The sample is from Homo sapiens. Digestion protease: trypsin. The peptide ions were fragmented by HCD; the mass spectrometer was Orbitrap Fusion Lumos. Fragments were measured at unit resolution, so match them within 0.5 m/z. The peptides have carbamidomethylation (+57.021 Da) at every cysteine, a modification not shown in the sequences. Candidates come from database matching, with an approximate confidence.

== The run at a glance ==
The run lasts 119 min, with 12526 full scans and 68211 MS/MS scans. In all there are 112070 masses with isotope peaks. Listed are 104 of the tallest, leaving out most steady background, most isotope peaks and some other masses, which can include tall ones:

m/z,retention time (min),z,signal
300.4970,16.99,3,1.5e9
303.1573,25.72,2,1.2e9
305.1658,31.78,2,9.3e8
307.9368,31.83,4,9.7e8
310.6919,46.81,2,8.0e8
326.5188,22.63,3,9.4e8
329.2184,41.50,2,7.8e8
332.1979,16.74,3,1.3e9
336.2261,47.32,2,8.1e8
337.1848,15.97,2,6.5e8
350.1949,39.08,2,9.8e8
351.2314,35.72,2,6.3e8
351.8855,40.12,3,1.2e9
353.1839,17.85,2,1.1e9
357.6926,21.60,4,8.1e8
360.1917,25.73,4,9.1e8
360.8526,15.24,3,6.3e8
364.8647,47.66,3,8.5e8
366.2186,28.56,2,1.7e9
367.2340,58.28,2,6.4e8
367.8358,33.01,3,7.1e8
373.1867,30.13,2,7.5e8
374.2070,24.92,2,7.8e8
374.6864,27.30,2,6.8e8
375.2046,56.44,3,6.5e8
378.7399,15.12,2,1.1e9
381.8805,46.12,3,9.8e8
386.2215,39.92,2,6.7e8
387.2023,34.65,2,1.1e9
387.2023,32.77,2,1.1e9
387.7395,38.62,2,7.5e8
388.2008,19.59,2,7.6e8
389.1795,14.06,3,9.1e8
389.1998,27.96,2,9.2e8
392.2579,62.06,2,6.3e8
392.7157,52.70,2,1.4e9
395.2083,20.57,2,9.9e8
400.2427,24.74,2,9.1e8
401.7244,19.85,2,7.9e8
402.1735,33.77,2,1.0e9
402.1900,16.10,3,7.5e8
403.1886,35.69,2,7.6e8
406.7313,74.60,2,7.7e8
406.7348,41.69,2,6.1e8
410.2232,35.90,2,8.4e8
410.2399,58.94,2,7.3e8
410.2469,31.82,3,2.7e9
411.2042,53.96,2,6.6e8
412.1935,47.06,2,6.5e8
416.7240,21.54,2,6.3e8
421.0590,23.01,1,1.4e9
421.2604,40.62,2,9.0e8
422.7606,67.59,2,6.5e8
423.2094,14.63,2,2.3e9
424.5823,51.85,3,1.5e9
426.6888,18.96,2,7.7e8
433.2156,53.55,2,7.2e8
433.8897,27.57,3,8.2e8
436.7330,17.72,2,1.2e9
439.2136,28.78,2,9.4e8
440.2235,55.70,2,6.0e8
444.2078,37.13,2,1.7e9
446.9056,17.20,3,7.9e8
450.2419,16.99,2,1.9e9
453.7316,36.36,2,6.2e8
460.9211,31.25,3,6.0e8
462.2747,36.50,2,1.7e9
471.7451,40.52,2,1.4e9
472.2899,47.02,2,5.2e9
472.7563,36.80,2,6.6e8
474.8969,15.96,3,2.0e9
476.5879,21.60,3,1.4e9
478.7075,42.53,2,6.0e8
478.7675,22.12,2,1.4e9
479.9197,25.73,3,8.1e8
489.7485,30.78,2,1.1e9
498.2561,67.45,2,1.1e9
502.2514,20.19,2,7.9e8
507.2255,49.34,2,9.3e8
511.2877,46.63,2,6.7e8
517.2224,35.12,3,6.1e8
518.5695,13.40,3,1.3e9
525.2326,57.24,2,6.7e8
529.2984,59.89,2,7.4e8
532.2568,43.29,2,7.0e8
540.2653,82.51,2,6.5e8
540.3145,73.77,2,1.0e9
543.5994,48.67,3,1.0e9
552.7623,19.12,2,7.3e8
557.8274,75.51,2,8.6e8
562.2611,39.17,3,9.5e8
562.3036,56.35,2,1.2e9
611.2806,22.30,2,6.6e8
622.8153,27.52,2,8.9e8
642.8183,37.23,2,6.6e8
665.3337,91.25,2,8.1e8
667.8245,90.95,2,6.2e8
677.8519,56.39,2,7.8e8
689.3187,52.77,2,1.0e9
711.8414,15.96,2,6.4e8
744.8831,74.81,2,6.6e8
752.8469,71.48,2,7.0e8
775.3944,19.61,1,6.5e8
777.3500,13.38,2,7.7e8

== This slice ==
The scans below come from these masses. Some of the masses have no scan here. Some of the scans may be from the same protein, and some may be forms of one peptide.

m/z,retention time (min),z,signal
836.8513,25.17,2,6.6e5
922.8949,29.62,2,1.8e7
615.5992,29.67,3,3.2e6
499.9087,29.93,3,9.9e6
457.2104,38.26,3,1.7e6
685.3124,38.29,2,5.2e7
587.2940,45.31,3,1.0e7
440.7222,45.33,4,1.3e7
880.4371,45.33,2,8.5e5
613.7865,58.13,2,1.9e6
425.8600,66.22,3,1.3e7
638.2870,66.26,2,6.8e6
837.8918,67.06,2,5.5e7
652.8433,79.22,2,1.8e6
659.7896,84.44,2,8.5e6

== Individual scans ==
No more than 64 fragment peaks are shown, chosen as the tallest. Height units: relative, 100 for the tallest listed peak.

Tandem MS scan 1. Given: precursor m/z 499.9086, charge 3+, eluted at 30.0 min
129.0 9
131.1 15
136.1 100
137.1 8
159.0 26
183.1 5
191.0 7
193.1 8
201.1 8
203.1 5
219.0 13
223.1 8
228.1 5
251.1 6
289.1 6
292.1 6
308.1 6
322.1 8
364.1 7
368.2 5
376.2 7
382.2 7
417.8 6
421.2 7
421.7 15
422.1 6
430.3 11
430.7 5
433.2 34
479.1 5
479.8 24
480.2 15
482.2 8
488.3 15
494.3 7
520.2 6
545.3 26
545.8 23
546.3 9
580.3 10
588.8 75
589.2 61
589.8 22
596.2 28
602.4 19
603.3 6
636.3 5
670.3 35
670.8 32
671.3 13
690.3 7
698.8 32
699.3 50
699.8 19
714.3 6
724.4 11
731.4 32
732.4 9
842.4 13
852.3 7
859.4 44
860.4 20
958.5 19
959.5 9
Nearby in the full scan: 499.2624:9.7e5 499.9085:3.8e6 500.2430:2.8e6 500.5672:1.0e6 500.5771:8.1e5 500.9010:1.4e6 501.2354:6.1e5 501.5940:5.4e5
Identified fragments: 488.3 [y4], 602.4 [y5 +N], 731.4 [y6 +E], 859.4 [y7 +Q], 430.3 [y7 2+], 958.5 [y8 +V], 479.8 [y8 2+], 545.3 [y9 2+ +M], 588.8 [y10 2+ +S], 670.3 [y11 2+ +Y], 698.8 [y12 2+ +G], 159.0 [b2 +TG], 322.1 [b3 +Y], 129.0 [y1-H2O], 842.4 [y7-NH3], 131.1 [a2], 136.1 [Y immonium], 603.3 [y5 13C], 732.4 [y6 13C], 860.4 [y7 13C], 959.5 [y8 13C]
Proposed sequence: TGYSMVQENGQRK - 99%

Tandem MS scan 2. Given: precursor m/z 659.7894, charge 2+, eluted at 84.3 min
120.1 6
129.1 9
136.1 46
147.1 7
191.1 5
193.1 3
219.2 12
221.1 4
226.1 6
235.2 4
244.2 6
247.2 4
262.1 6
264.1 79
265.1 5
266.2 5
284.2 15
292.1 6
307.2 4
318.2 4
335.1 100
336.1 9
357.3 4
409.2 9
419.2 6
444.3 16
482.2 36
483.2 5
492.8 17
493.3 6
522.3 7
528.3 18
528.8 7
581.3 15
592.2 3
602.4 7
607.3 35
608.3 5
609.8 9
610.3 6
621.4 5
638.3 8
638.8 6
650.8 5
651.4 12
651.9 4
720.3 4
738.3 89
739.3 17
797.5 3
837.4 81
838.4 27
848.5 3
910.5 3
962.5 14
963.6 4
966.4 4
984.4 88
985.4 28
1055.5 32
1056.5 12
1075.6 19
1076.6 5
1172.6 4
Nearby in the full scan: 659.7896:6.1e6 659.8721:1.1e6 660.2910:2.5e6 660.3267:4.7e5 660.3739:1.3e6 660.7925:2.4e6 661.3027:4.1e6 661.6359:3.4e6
Identified fragments: 147.1 [y1 +K], 284.2 [y2 +H], 444.3 [y3 +C], 607.3 [y4 +Y], 738.3 [y5 +M], 837.4 [y6 +V], 419.2 [y6 2+], 984.4 [y7 +F], 492.8 [y7 2+], 1055.5 [y8 +A], 528.3 [y8 2+], 609.8 [y9 2+ +Y], 264.1 [b2 +(carb)-GY], 335.1 [b3 +A], 482.2 [b4 +F], 581.3 [b5 +V], 1172.6 [b9], 129.1 [y1-H2O], 720.3 [y5-H2O], 966.4 [y7-H2O], 307.2 [a3], 650.8 [p-H2O 2+], 120.1 [F immonium], 136.1 [Y immonium], 483.2 [b4 13C], 608.3 [y4 13C], 739.3 [y5 13C], 838.4 [y6 13C], 985.4 [y7 13C], 1056.5 [y8 13C]
Proposed sequence: (carb)-GYAFVMYCHK - 90%

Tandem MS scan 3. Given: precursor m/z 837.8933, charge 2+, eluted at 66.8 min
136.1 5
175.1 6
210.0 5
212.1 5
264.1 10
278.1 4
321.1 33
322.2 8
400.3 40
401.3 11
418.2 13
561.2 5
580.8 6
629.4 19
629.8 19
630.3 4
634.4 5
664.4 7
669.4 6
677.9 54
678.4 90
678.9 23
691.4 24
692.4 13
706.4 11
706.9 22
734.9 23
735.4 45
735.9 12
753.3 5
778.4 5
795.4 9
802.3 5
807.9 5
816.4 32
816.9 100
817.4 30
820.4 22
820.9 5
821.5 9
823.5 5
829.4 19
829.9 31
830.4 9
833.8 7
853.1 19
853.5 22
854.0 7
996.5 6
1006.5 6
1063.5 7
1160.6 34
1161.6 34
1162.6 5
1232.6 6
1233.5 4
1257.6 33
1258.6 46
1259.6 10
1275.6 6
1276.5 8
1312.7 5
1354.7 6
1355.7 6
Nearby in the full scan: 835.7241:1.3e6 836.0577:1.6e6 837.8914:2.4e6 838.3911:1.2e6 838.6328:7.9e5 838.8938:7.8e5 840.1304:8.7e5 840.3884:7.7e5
Identified fragments: 175.1 [y1 +R], 400.3 [y3 +PQ], 634.4 [y5 +PH], 691.4 [y6 +G], 820.4 [y7 +E], 1006.5 [y8 +W], 1063.5 [y9 +G], 1160.6 [y10 +P], 580.8 [y10 2+], 1257.6 [y11 +P], 629.4 [y11 2+], 677.9 [y12 2+ +P], 706.4 [y13 2+ +G], 734.9 [y14 2+ +G], 264.1 [b2 +(carb)-YG], 321.1 [b3 +G], 418.2 [b4 +P], 669.4 [b7 +PPG], 1275.6 [b12], 802.3 [y7-H2O], 136.1 [Y immonium], 401.3 [y3 13C], 692.4 [y6 13C]
Proposed sequence: (carb)-YGGPPPGWEGPHPQR - 85%

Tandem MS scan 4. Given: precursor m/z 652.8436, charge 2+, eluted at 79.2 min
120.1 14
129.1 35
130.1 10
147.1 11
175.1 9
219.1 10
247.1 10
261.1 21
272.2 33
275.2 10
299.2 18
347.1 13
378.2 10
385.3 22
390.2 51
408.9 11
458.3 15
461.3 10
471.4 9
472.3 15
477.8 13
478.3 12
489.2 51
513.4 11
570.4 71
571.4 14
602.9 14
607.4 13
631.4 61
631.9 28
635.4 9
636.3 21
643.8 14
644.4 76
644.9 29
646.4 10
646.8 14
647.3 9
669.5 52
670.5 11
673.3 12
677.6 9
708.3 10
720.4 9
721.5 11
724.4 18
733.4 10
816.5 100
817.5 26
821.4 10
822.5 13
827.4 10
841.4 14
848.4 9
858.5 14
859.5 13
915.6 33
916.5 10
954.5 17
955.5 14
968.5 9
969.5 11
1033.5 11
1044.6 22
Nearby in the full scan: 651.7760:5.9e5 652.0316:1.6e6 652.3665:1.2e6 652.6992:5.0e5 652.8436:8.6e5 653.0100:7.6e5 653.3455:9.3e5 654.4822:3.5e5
Identified fragments: 175.1 [y1 +R], 272.2 [y2 +P], 385.3 [y3 +I], 513.4 [y4 +K], 570.4 [y5 +G], 669.5 [y6 +V], 816.5 [y7 +F], 408.9 [y7 2+], 915.6 [y8 +V], 458.3 [y8 2+], 1044.6 [y9 +E], 602.9 [y10 2+ +C], 261.1 [b2 +(carb)-GC], 390.2 [b3 +E], 489.2 [b4 +V], 636.3 [b5 +F], 1033.5 [b9], 461.3 [a4], 643.8 [p-H2O 2+], 120.1 [F immonium], 571.4 [y5 13C], 670.5 [y6 13C], 817.5 [y7 13C], 916.5 [y8 13C]
Proposed sequence: (carb)-GCEVFVGKIPR - 90%

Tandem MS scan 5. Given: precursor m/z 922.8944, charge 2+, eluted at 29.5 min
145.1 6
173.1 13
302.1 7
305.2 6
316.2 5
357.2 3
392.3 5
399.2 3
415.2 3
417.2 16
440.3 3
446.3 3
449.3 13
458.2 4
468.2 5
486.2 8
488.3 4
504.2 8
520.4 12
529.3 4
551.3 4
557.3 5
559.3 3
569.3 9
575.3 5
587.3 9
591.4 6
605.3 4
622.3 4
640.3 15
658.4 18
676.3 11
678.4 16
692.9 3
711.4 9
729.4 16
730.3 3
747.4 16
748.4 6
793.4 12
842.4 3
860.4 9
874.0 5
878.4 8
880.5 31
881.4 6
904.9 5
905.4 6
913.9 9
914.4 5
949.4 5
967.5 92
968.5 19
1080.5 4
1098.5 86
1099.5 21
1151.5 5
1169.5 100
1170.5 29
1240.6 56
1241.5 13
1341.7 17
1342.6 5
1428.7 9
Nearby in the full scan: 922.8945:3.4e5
Identified fragments: 305.2 [y3 +SAK], 392.3 [y4 +S], 449.3 [y5 +G], 520.4 [y6 +A], 591.4 [y7 +A], 678.4 [y8 +S], 793.4 [y9 +D], 880.5 [y10 +S], 967.5 [y11 +S], 1098.5 [y12 +M], 1169.5 [y13 +A], 1240.6 [y14 +A], 1341.7 [y15 +T], 1428.7 [y16 +S], 173.1 [b2 +TA], 302.1 [b3 +E], 417.2 [b4 +D], 504.2 [b5 +S], 605.3 [b6 +T], 676.3 [b7 +A], 747.4 [b8 +A], 878.4 [b9 +M], 949.4 [y11-H2O], 1080.5 [y12-H2O], 1151.5 [y13-H2O], 399.2 [b4-H2O], 486.2 [b5-H2O], 587.3 [b6-H2O], 658.4 [b7-H2O], 729.4 [b8-H2O], 860.4 [b9-H2O], 145.1 [a2], 913.9 [p-H2O 2+], 748.4 [b8 13C], 881.4 [y10 13C], 968.5 [y11 13C], 1099.5 [y12 13C], 1170.5 [y13 13C], 1241.5 [y14 13C], 1342.6 [y15 13C]
Proposed sequence: TAEDSTAAMSSDSAAGSSAK - 99%

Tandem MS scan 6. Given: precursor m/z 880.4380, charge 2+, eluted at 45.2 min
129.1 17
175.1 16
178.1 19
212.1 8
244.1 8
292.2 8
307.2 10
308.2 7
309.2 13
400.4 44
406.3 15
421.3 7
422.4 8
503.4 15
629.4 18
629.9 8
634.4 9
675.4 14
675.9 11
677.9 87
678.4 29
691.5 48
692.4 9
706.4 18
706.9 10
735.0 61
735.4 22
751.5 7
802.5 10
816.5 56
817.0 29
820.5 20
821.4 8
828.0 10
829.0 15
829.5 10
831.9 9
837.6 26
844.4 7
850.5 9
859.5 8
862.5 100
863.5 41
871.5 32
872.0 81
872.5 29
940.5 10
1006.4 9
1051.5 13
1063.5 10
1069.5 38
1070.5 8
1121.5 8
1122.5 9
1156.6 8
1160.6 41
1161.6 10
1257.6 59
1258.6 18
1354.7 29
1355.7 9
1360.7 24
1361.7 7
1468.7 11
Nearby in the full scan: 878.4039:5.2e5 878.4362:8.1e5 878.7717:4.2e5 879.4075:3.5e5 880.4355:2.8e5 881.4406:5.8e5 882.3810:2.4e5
Against scan 3, this peptide measures about 85.09 Da heavier. The peaks in common include that scan's y8, y9, y10, y11, y11 2+, y12 2+, y13 2+ and y14 2+. Shifted by that mass: that scan's b3 to 406.3 (b4 here), b4 to 503.4 (b5 here), b12 to 1360.7 (b13 here).
Identified fragments: 175.1 [y1 +R], 400.4 [y3 +PQ], 634.4 [y5 +PH], 691.5 [y6 +G], 820.5 [y7 +E], 1006.4 [y8 +W], 1063.5 [y9 +G], 1160.6 [y10 +P], 1257.6 [y11 +P], 629.4 [y11 2+], 1354.7 [y12 +P], 677.9 [y12 2+], 706.4 [y13 2+ +G], 1468.7 [y14 +G], 735.0 [y14 2+], 816.5 [y15 2+ +Y], 292.2 [b2 +KY], 406.3 [b4 +GG], 503.4 [b5 +P], 940.5 [b9], 1069.5 [b10 +E], 1360.7 [b13 +GPH], 802.5 [y7-H2O], 1051.5 [b10-H2O], 871.5 [p-H2O 2+], 692.4 [y6 13C], 821.4 [y7 13C], 1070.5 [b10 13C], 1161.6 [y10 13C], 1258.6 [y11 13C], 1355.7 [y12 13C], 1361.7 [b13 13C]
Proposed sequence: KYGGPPPGWEGPHPQR - 99%

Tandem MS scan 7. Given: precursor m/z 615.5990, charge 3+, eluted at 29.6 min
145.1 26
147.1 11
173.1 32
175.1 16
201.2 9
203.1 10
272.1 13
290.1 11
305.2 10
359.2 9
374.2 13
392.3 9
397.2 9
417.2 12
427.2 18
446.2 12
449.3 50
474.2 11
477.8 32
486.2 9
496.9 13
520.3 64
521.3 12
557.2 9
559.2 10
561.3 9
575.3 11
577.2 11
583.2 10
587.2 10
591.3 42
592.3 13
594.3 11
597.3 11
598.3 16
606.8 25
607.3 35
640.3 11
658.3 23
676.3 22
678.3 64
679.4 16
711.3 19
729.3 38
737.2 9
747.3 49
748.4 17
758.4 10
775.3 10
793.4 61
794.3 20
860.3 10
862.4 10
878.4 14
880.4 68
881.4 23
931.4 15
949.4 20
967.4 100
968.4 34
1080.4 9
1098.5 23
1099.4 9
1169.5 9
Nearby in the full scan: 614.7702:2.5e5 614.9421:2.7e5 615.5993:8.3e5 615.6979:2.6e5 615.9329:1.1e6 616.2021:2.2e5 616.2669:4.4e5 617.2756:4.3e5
Same neutral mass as scan 5, at another charge and at about the same time. The peaks in common include scan 5's y6, y7, y8, y9, y10, y11, y12 and y13.
Identified fragments: 147.1 [y1 +K], 305.2 [y3 +SA], 392.3 [y4 +S], 449.3 [y5 +G], 520.3 [y6 +A], 591.3 [y7 +A], 678.3 [y8 +S], 793.4 [y9 +D], 397.2 [y9 2+], 880.4 [y10 +S], 967.4 [y11 +S], 1098.5 [y12 +M], 1169.5 [y13 +A], 173.1 [b2 +TA], 417.2 [b4 +ED], 676.3 [b7 +STA], 747.3 [b8 +A], 878.4 [b9 +M], 201.2 [y2-NH3], 775.3 [y9-H2O], 862.4 [y10-H2O], 949.4 [y11-H2O], 1080.4 [y12-H2O], 486.2 [b5-H2O], 587.2 [b6-H2O], 658.3 [b7-H2O], 729.3 [b8-H2O], 860.3 [b9-H2O], 474.2 [b10-H2O 2+], 575.3 [b12-H2O 2+], 145.1 [a2], 374.2 [y4-H2O or b8 2+], 521.3 [y6 13C], 592.3 [y7 13C], 679.4 [y8 13C], 748.4 [b8 13C], 794.3 [y9 13C], 881.4 [y10 13C], 968.4 [y11 13C], 1099.4 [y12 13C]
Proposed sequence: TAEDSTAAMSSDSAAGSSAK - 99%

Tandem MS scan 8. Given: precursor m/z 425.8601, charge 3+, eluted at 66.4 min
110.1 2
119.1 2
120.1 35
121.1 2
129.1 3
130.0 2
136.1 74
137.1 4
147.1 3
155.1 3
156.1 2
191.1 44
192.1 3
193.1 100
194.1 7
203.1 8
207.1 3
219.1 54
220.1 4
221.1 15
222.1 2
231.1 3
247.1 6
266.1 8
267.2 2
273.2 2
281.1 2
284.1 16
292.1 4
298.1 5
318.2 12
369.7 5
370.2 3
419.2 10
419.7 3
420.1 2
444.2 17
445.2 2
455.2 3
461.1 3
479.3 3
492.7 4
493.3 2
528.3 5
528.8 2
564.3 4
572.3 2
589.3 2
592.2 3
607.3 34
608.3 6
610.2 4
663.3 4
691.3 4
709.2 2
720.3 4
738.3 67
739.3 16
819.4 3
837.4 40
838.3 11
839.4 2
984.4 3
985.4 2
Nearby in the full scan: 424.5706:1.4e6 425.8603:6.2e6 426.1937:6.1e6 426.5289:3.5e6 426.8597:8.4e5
Against scan 2, this peptide measures about 43.01 Da lighter. Recurring here: scan 2's y3, y4, y5, y6, y6 2+, y7, y7 2+ and y8 2+. Shifted by that mass: that scan's b2 to 221.1, b3 to 292.1.
Identified fragments: 147.1 [y1 +K], 284.1 [y2 +H], 444.2 [y3 +C], 607.3 [y4 +Y], 738.3 [y5 +M], 369.7 [y5 2+], 837.4 [y6 +V], 419.2 [y6 2+], 984.4 [y7 +F], 492.7 [y7 2+], 528.3 [y8 2+ +A], 221.1 [b2 +GY], 292.1 [b3 +A], 129.1 [y1-H2O], 266.1 [y2-H2O], 589.3 [y4-H2O], 203.1 [b2-H2O], 193.1 [a2], 110.1 [H immonium], 120.1 [F immonium], 136.1 [Y immonium], 445.2 [y3 13C], 608.3 [y4 13C], 739.3 [y5 13C], 838.3 [y6 13C], 985.4 [y7 13C]
Proposed sequence: GYAFVMYCHK - 99%

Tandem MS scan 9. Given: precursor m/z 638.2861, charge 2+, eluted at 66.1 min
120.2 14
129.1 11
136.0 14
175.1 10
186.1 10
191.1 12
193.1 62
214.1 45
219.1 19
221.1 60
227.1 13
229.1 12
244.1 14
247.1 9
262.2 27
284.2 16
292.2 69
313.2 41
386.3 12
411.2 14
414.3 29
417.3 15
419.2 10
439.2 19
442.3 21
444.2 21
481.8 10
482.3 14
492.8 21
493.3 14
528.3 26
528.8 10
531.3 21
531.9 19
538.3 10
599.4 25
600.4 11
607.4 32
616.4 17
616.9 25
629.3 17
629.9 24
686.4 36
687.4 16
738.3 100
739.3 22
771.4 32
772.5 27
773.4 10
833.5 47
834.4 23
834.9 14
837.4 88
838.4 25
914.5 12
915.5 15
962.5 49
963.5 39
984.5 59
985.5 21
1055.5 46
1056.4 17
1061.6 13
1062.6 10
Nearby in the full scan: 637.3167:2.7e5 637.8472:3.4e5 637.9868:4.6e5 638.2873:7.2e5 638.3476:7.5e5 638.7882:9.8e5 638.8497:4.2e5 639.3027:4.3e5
The same neutral mass as scan 8, at another charge and at about the same time. Shared peaks include that scan's y3, y4, y5, y6, y6 2+, y7, y7 2+ and y8 2+.
Identified fragments: 284.2 [y2 +HK], 444.2 [y3 +C], 607.4 [y4 +Y], 738.3 [y5 +M], 837.4 [y6 +V], 419.2 [y6 2+], 984.5 [y7 +F], 492.8 [y7 2+], 1055.5 [y8 +A], 528.3 [y8 2+], 221.1 [b2 +GY], 292.2 [b3 +A], 439.2 [b4 +F], 538.3 [b5 +V], 129.1 [y1-H2O], 193.1 [a2], 411.2 [a4], 629.3 [p-H2O 2+], 120.2 [F immonium], 136.0 [Y immonium], 739.3 [y5 13C], 838.4 [y6 13C], 985.5 [y7 13C], 1056.4 [y8 13C]
Proposed sequence: GYAFVMYCHK - 99%

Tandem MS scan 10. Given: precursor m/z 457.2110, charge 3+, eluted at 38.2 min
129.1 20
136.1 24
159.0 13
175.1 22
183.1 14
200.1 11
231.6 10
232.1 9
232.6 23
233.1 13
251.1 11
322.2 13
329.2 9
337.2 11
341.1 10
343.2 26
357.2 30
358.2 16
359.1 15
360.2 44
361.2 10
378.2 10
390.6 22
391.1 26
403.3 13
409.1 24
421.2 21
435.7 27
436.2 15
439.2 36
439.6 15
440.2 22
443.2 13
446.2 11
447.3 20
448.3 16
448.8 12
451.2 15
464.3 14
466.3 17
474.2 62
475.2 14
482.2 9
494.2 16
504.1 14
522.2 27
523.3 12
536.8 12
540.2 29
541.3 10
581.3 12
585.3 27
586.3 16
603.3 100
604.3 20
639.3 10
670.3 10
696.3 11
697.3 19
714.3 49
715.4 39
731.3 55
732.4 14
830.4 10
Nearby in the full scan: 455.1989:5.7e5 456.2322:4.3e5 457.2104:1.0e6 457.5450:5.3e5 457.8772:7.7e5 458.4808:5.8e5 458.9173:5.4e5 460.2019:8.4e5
Relative to scan 1, the neutral mass is about 128.09 Da lighter. Shared peaks include scan 1's b2 and b3. Shifted by that mass: that scan's y4 to 360.2 (y3 here), y5 to 474.2 (y4 here), y6 to 603.3 (y5 here), y7 to 731.3 (y6 here), y8 to 830.4 (y7 here).
Identified fragments: 175.1 [y1 +R], 360.2 [y3 +GQ], 474.2 [y4 +N], 603.3 [y5 +E], 731.3 [y6 +Q], 830.4 [y7 +V], 159.0 [b2 +TG], 322.2 [b3 +Y], 409.1 [b4 +S], 540.2 [b5 +M], 639.3 [b6 +V], 448.8 [b8 2+ +QE], 585.3 [y5-H2O], 714.3 [y6-NH3], 391.1 [b4-H2O], 522.2 [b5-H2O], 136.1 [Y immonium], 361.2 [y3 13C], 475.2 [y4 13C], 523.3 [b5-H2O 13C], 541.3 [b5 13C], 604.3 [y5 13C], 732.4 [y6 13C]
Proposed sequence: TGYSMVQENGQR - 99%

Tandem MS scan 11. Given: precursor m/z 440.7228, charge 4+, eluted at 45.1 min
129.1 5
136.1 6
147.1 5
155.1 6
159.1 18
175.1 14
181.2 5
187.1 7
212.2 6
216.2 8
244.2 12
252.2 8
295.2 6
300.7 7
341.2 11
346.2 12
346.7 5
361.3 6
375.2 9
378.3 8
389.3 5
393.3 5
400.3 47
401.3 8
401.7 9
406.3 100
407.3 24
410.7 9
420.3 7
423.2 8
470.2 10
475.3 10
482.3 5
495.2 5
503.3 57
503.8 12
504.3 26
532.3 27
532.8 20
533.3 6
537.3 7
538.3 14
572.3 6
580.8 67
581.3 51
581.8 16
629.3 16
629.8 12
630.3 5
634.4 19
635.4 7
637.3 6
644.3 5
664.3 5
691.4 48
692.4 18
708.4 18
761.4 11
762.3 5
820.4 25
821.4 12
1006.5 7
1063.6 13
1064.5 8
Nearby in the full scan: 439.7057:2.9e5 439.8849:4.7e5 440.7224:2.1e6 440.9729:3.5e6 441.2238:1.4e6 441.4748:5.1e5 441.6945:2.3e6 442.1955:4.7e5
Same neutral mass as scan 6, at another charge and at about the same time. The peaks in common include scan 6's y1, y3, y5, y6, y7, y8, y9 and y11 2+.
Identified fragments: 175.1 [y1 +R], 400.3 [y3 +PQ], 537.3 [y4 +H], 634.4 [y5 +P], 691.4 [y6 +G], 346.2 [y6 2+], 820.4 [y7 +E], 410.7 [y7 2+], 1006.5 [y8 +W], 503.8 [y8 2+], 1063.6 [y9 +G], 532.3 [y9 2+], 580.8 [y10 2+ +P], 629.3 [y11 2+ +P], 406.3 [b4], 503.3 [b5 +P], 252.2 [b5 2+], 300.7 [b6 2+ +P], 389.3 [b4-NH3], 475.3 [a5], 136.1 [Y immonium], 159.1 [W immonium], 401.3 [y3 13C], 407.3 [b4 13C], 635.4 [y5 13C], 692.4 [y6 13C], 821.4 [y7 13C], 1064.5 [y9 13C]
Proposed sequence: KYGGPPPGWEGPHPQR - 99%

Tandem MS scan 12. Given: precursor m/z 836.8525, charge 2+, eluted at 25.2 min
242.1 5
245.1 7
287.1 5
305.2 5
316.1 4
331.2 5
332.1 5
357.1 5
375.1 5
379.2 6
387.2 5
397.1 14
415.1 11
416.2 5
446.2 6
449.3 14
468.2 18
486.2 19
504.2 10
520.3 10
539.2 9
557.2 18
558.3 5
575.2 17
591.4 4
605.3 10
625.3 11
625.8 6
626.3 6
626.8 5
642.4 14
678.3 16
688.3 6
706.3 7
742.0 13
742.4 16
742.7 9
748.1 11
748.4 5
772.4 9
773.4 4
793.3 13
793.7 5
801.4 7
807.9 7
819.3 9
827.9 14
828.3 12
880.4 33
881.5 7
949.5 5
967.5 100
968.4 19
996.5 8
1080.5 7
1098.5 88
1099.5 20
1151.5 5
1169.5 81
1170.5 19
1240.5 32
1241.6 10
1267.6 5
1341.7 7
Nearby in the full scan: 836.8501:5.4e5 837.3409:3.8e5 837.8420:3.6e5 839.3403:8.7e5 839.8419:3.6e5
Compared with scan 5, this peptide measures about 172.08 Da lighter. Shared peaks include that scan's y7, y8, y10, y11, y12, y13, y14 and y15. Moved by the same mass: scan 5's b4 to 245.1 (b2 here), b5 to 332.1 (b3 here), b7 to 504.2 (b5 here), b8 to 575.2 (b6 here), b9 to 706.3 (b7 here).
Identified fragments: 305.2 [y3 +SAK], 449.3 [y5 +GS], 520.3 [y6 +A], 591.4 [y7 +A], 678.3 [y8 +S], 397.1 [y9 2+ +D], 880.4 [y10 +S], 967.5 [y11 +S], 1098.5 [y12 +M], 1169.5 [y13 +A], 1240.5 [y14 +A], 1341.7 [y15 +T], 772.4 [y17 2+ +DS], 245.1 [b2 +ED], 332.1 [b3 +S], 504.2 [b5 +TA], 575.2 [b6 +A], 706.3 [b7 +M], 287.1 [y3-H2O], 375.1 [y4-NH3], 949.5 [y11-H2O], 1080.5 [y12-H2O], 1151.5 [y13-H2O], 415.1 [b4-H2O], 486.2 [b5-H2O], 557.2 [b6-H2O], 688.3 [b7-H2O], 793.3 [b8 or y9], 827.9 [p-H2O 2+], 558.3 [b6-H2O 13C], 881.5 [y10 13C], 968.4 [y11 13C], 1099.5 [y12 13C], 1170.5 [y13 13C], 1241.6 [y14 13C]
Proposed sequence: EDSTAAMSSDSAAGSSAK - 99%

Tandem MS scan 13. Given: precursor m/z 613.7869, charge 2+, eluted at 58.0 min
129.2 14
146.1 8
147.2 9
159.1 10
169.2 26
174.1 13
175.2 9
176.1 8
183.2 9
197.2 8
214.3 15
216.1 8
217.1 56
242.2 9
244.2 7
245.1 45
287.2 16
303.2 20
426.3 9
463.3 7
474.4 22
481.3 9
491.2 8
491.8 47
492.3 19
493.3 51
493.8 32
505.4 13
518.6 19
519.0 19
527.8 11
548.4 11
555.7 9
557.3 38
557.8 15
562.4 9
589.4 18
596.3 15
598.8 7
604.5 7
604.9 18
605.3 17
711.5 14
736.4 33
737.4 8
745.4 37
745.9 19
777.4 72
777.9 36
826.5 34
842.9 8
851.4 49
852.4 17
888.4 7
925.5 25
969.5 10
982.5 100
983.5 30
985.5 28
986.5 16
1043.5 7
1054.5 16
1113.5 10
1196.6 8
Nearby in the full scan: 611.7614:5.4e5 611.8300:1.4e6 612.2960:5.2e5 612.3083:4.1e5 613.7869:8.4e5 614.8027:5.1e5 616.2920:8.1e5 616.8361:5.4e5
Identified fragments: 175.2 [y1 +R], 474.4 [y4 +GKN], 589.4 [y5 +D], 736.4 [y6 +F], 851.4 [y7 +D], 426.3 [y7 2+], 982.5 [y8 +M], 491.8 [y8 2+], 1113.5 [y9 +M], 557.3 [y9 2+], 245.1 [b2 +LM], 491.2 [b4 +MD], 548.4 [y9-H2O 2+], 217.1 [a2], 463.3 [a4], 604.9 [p-H2O 2+], 737.4 [y6 13C], 852.4 [y7 13C], 983.5 [y8 13C]
Proposed sequence: LMMDFDGKNR - 99%

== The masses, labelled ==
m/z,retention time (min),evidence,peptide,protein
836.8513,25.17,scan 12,EDSTAAMSSDSAAGSSAK,RBM47
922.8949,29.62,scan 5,TAEDSTAAMSSDSAAGSSAK,RBM47
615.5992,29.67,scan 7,TAEDSTAAMSSDSAAGSSAK,RBM47
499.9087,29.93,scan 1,TGYSMVQENGQRK,RBM47
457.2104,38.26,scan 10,TGYSMVQENGQR,RBM47
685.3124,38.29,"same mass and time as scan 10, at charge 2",TGYSMVQENGQR,RBM47
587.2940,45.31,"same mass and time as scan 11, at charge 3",KYGGPPPGWEGPHPQR,RBM47
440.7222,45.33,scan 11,KYGGPPPGWEGPHPQR,RBM47
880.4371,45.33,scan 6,KYGGPPPGWEGPHPQR,RBM47
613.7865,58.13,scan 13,LMMDFDGKNR,RBM47
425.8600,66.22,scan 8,GYAFVMYCHK,RBM47
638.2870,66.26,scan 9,GYAFVMYCHK,RBM47
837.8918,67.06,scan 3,(carb)-YGGPPPGWEGPHPQR,RBM47
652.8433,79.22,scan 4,(carb)-GCEVFVGKIPR,RBM47 (or a close relative)
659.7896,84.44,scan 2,(carb)-GYAFVMYCHK,RBM47

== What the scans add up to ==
- Scans 1, 2, 3, 4, 5, 6, 7, 8, 9, 10, 11, 12 and 13: 9 peptides of RNA-binding protein 47 (RBM47, A0AV96). These scans cover residues 2-21, 42-80 and 102-121 of its 593 residues. 1 of the peptides could also come from a close relative.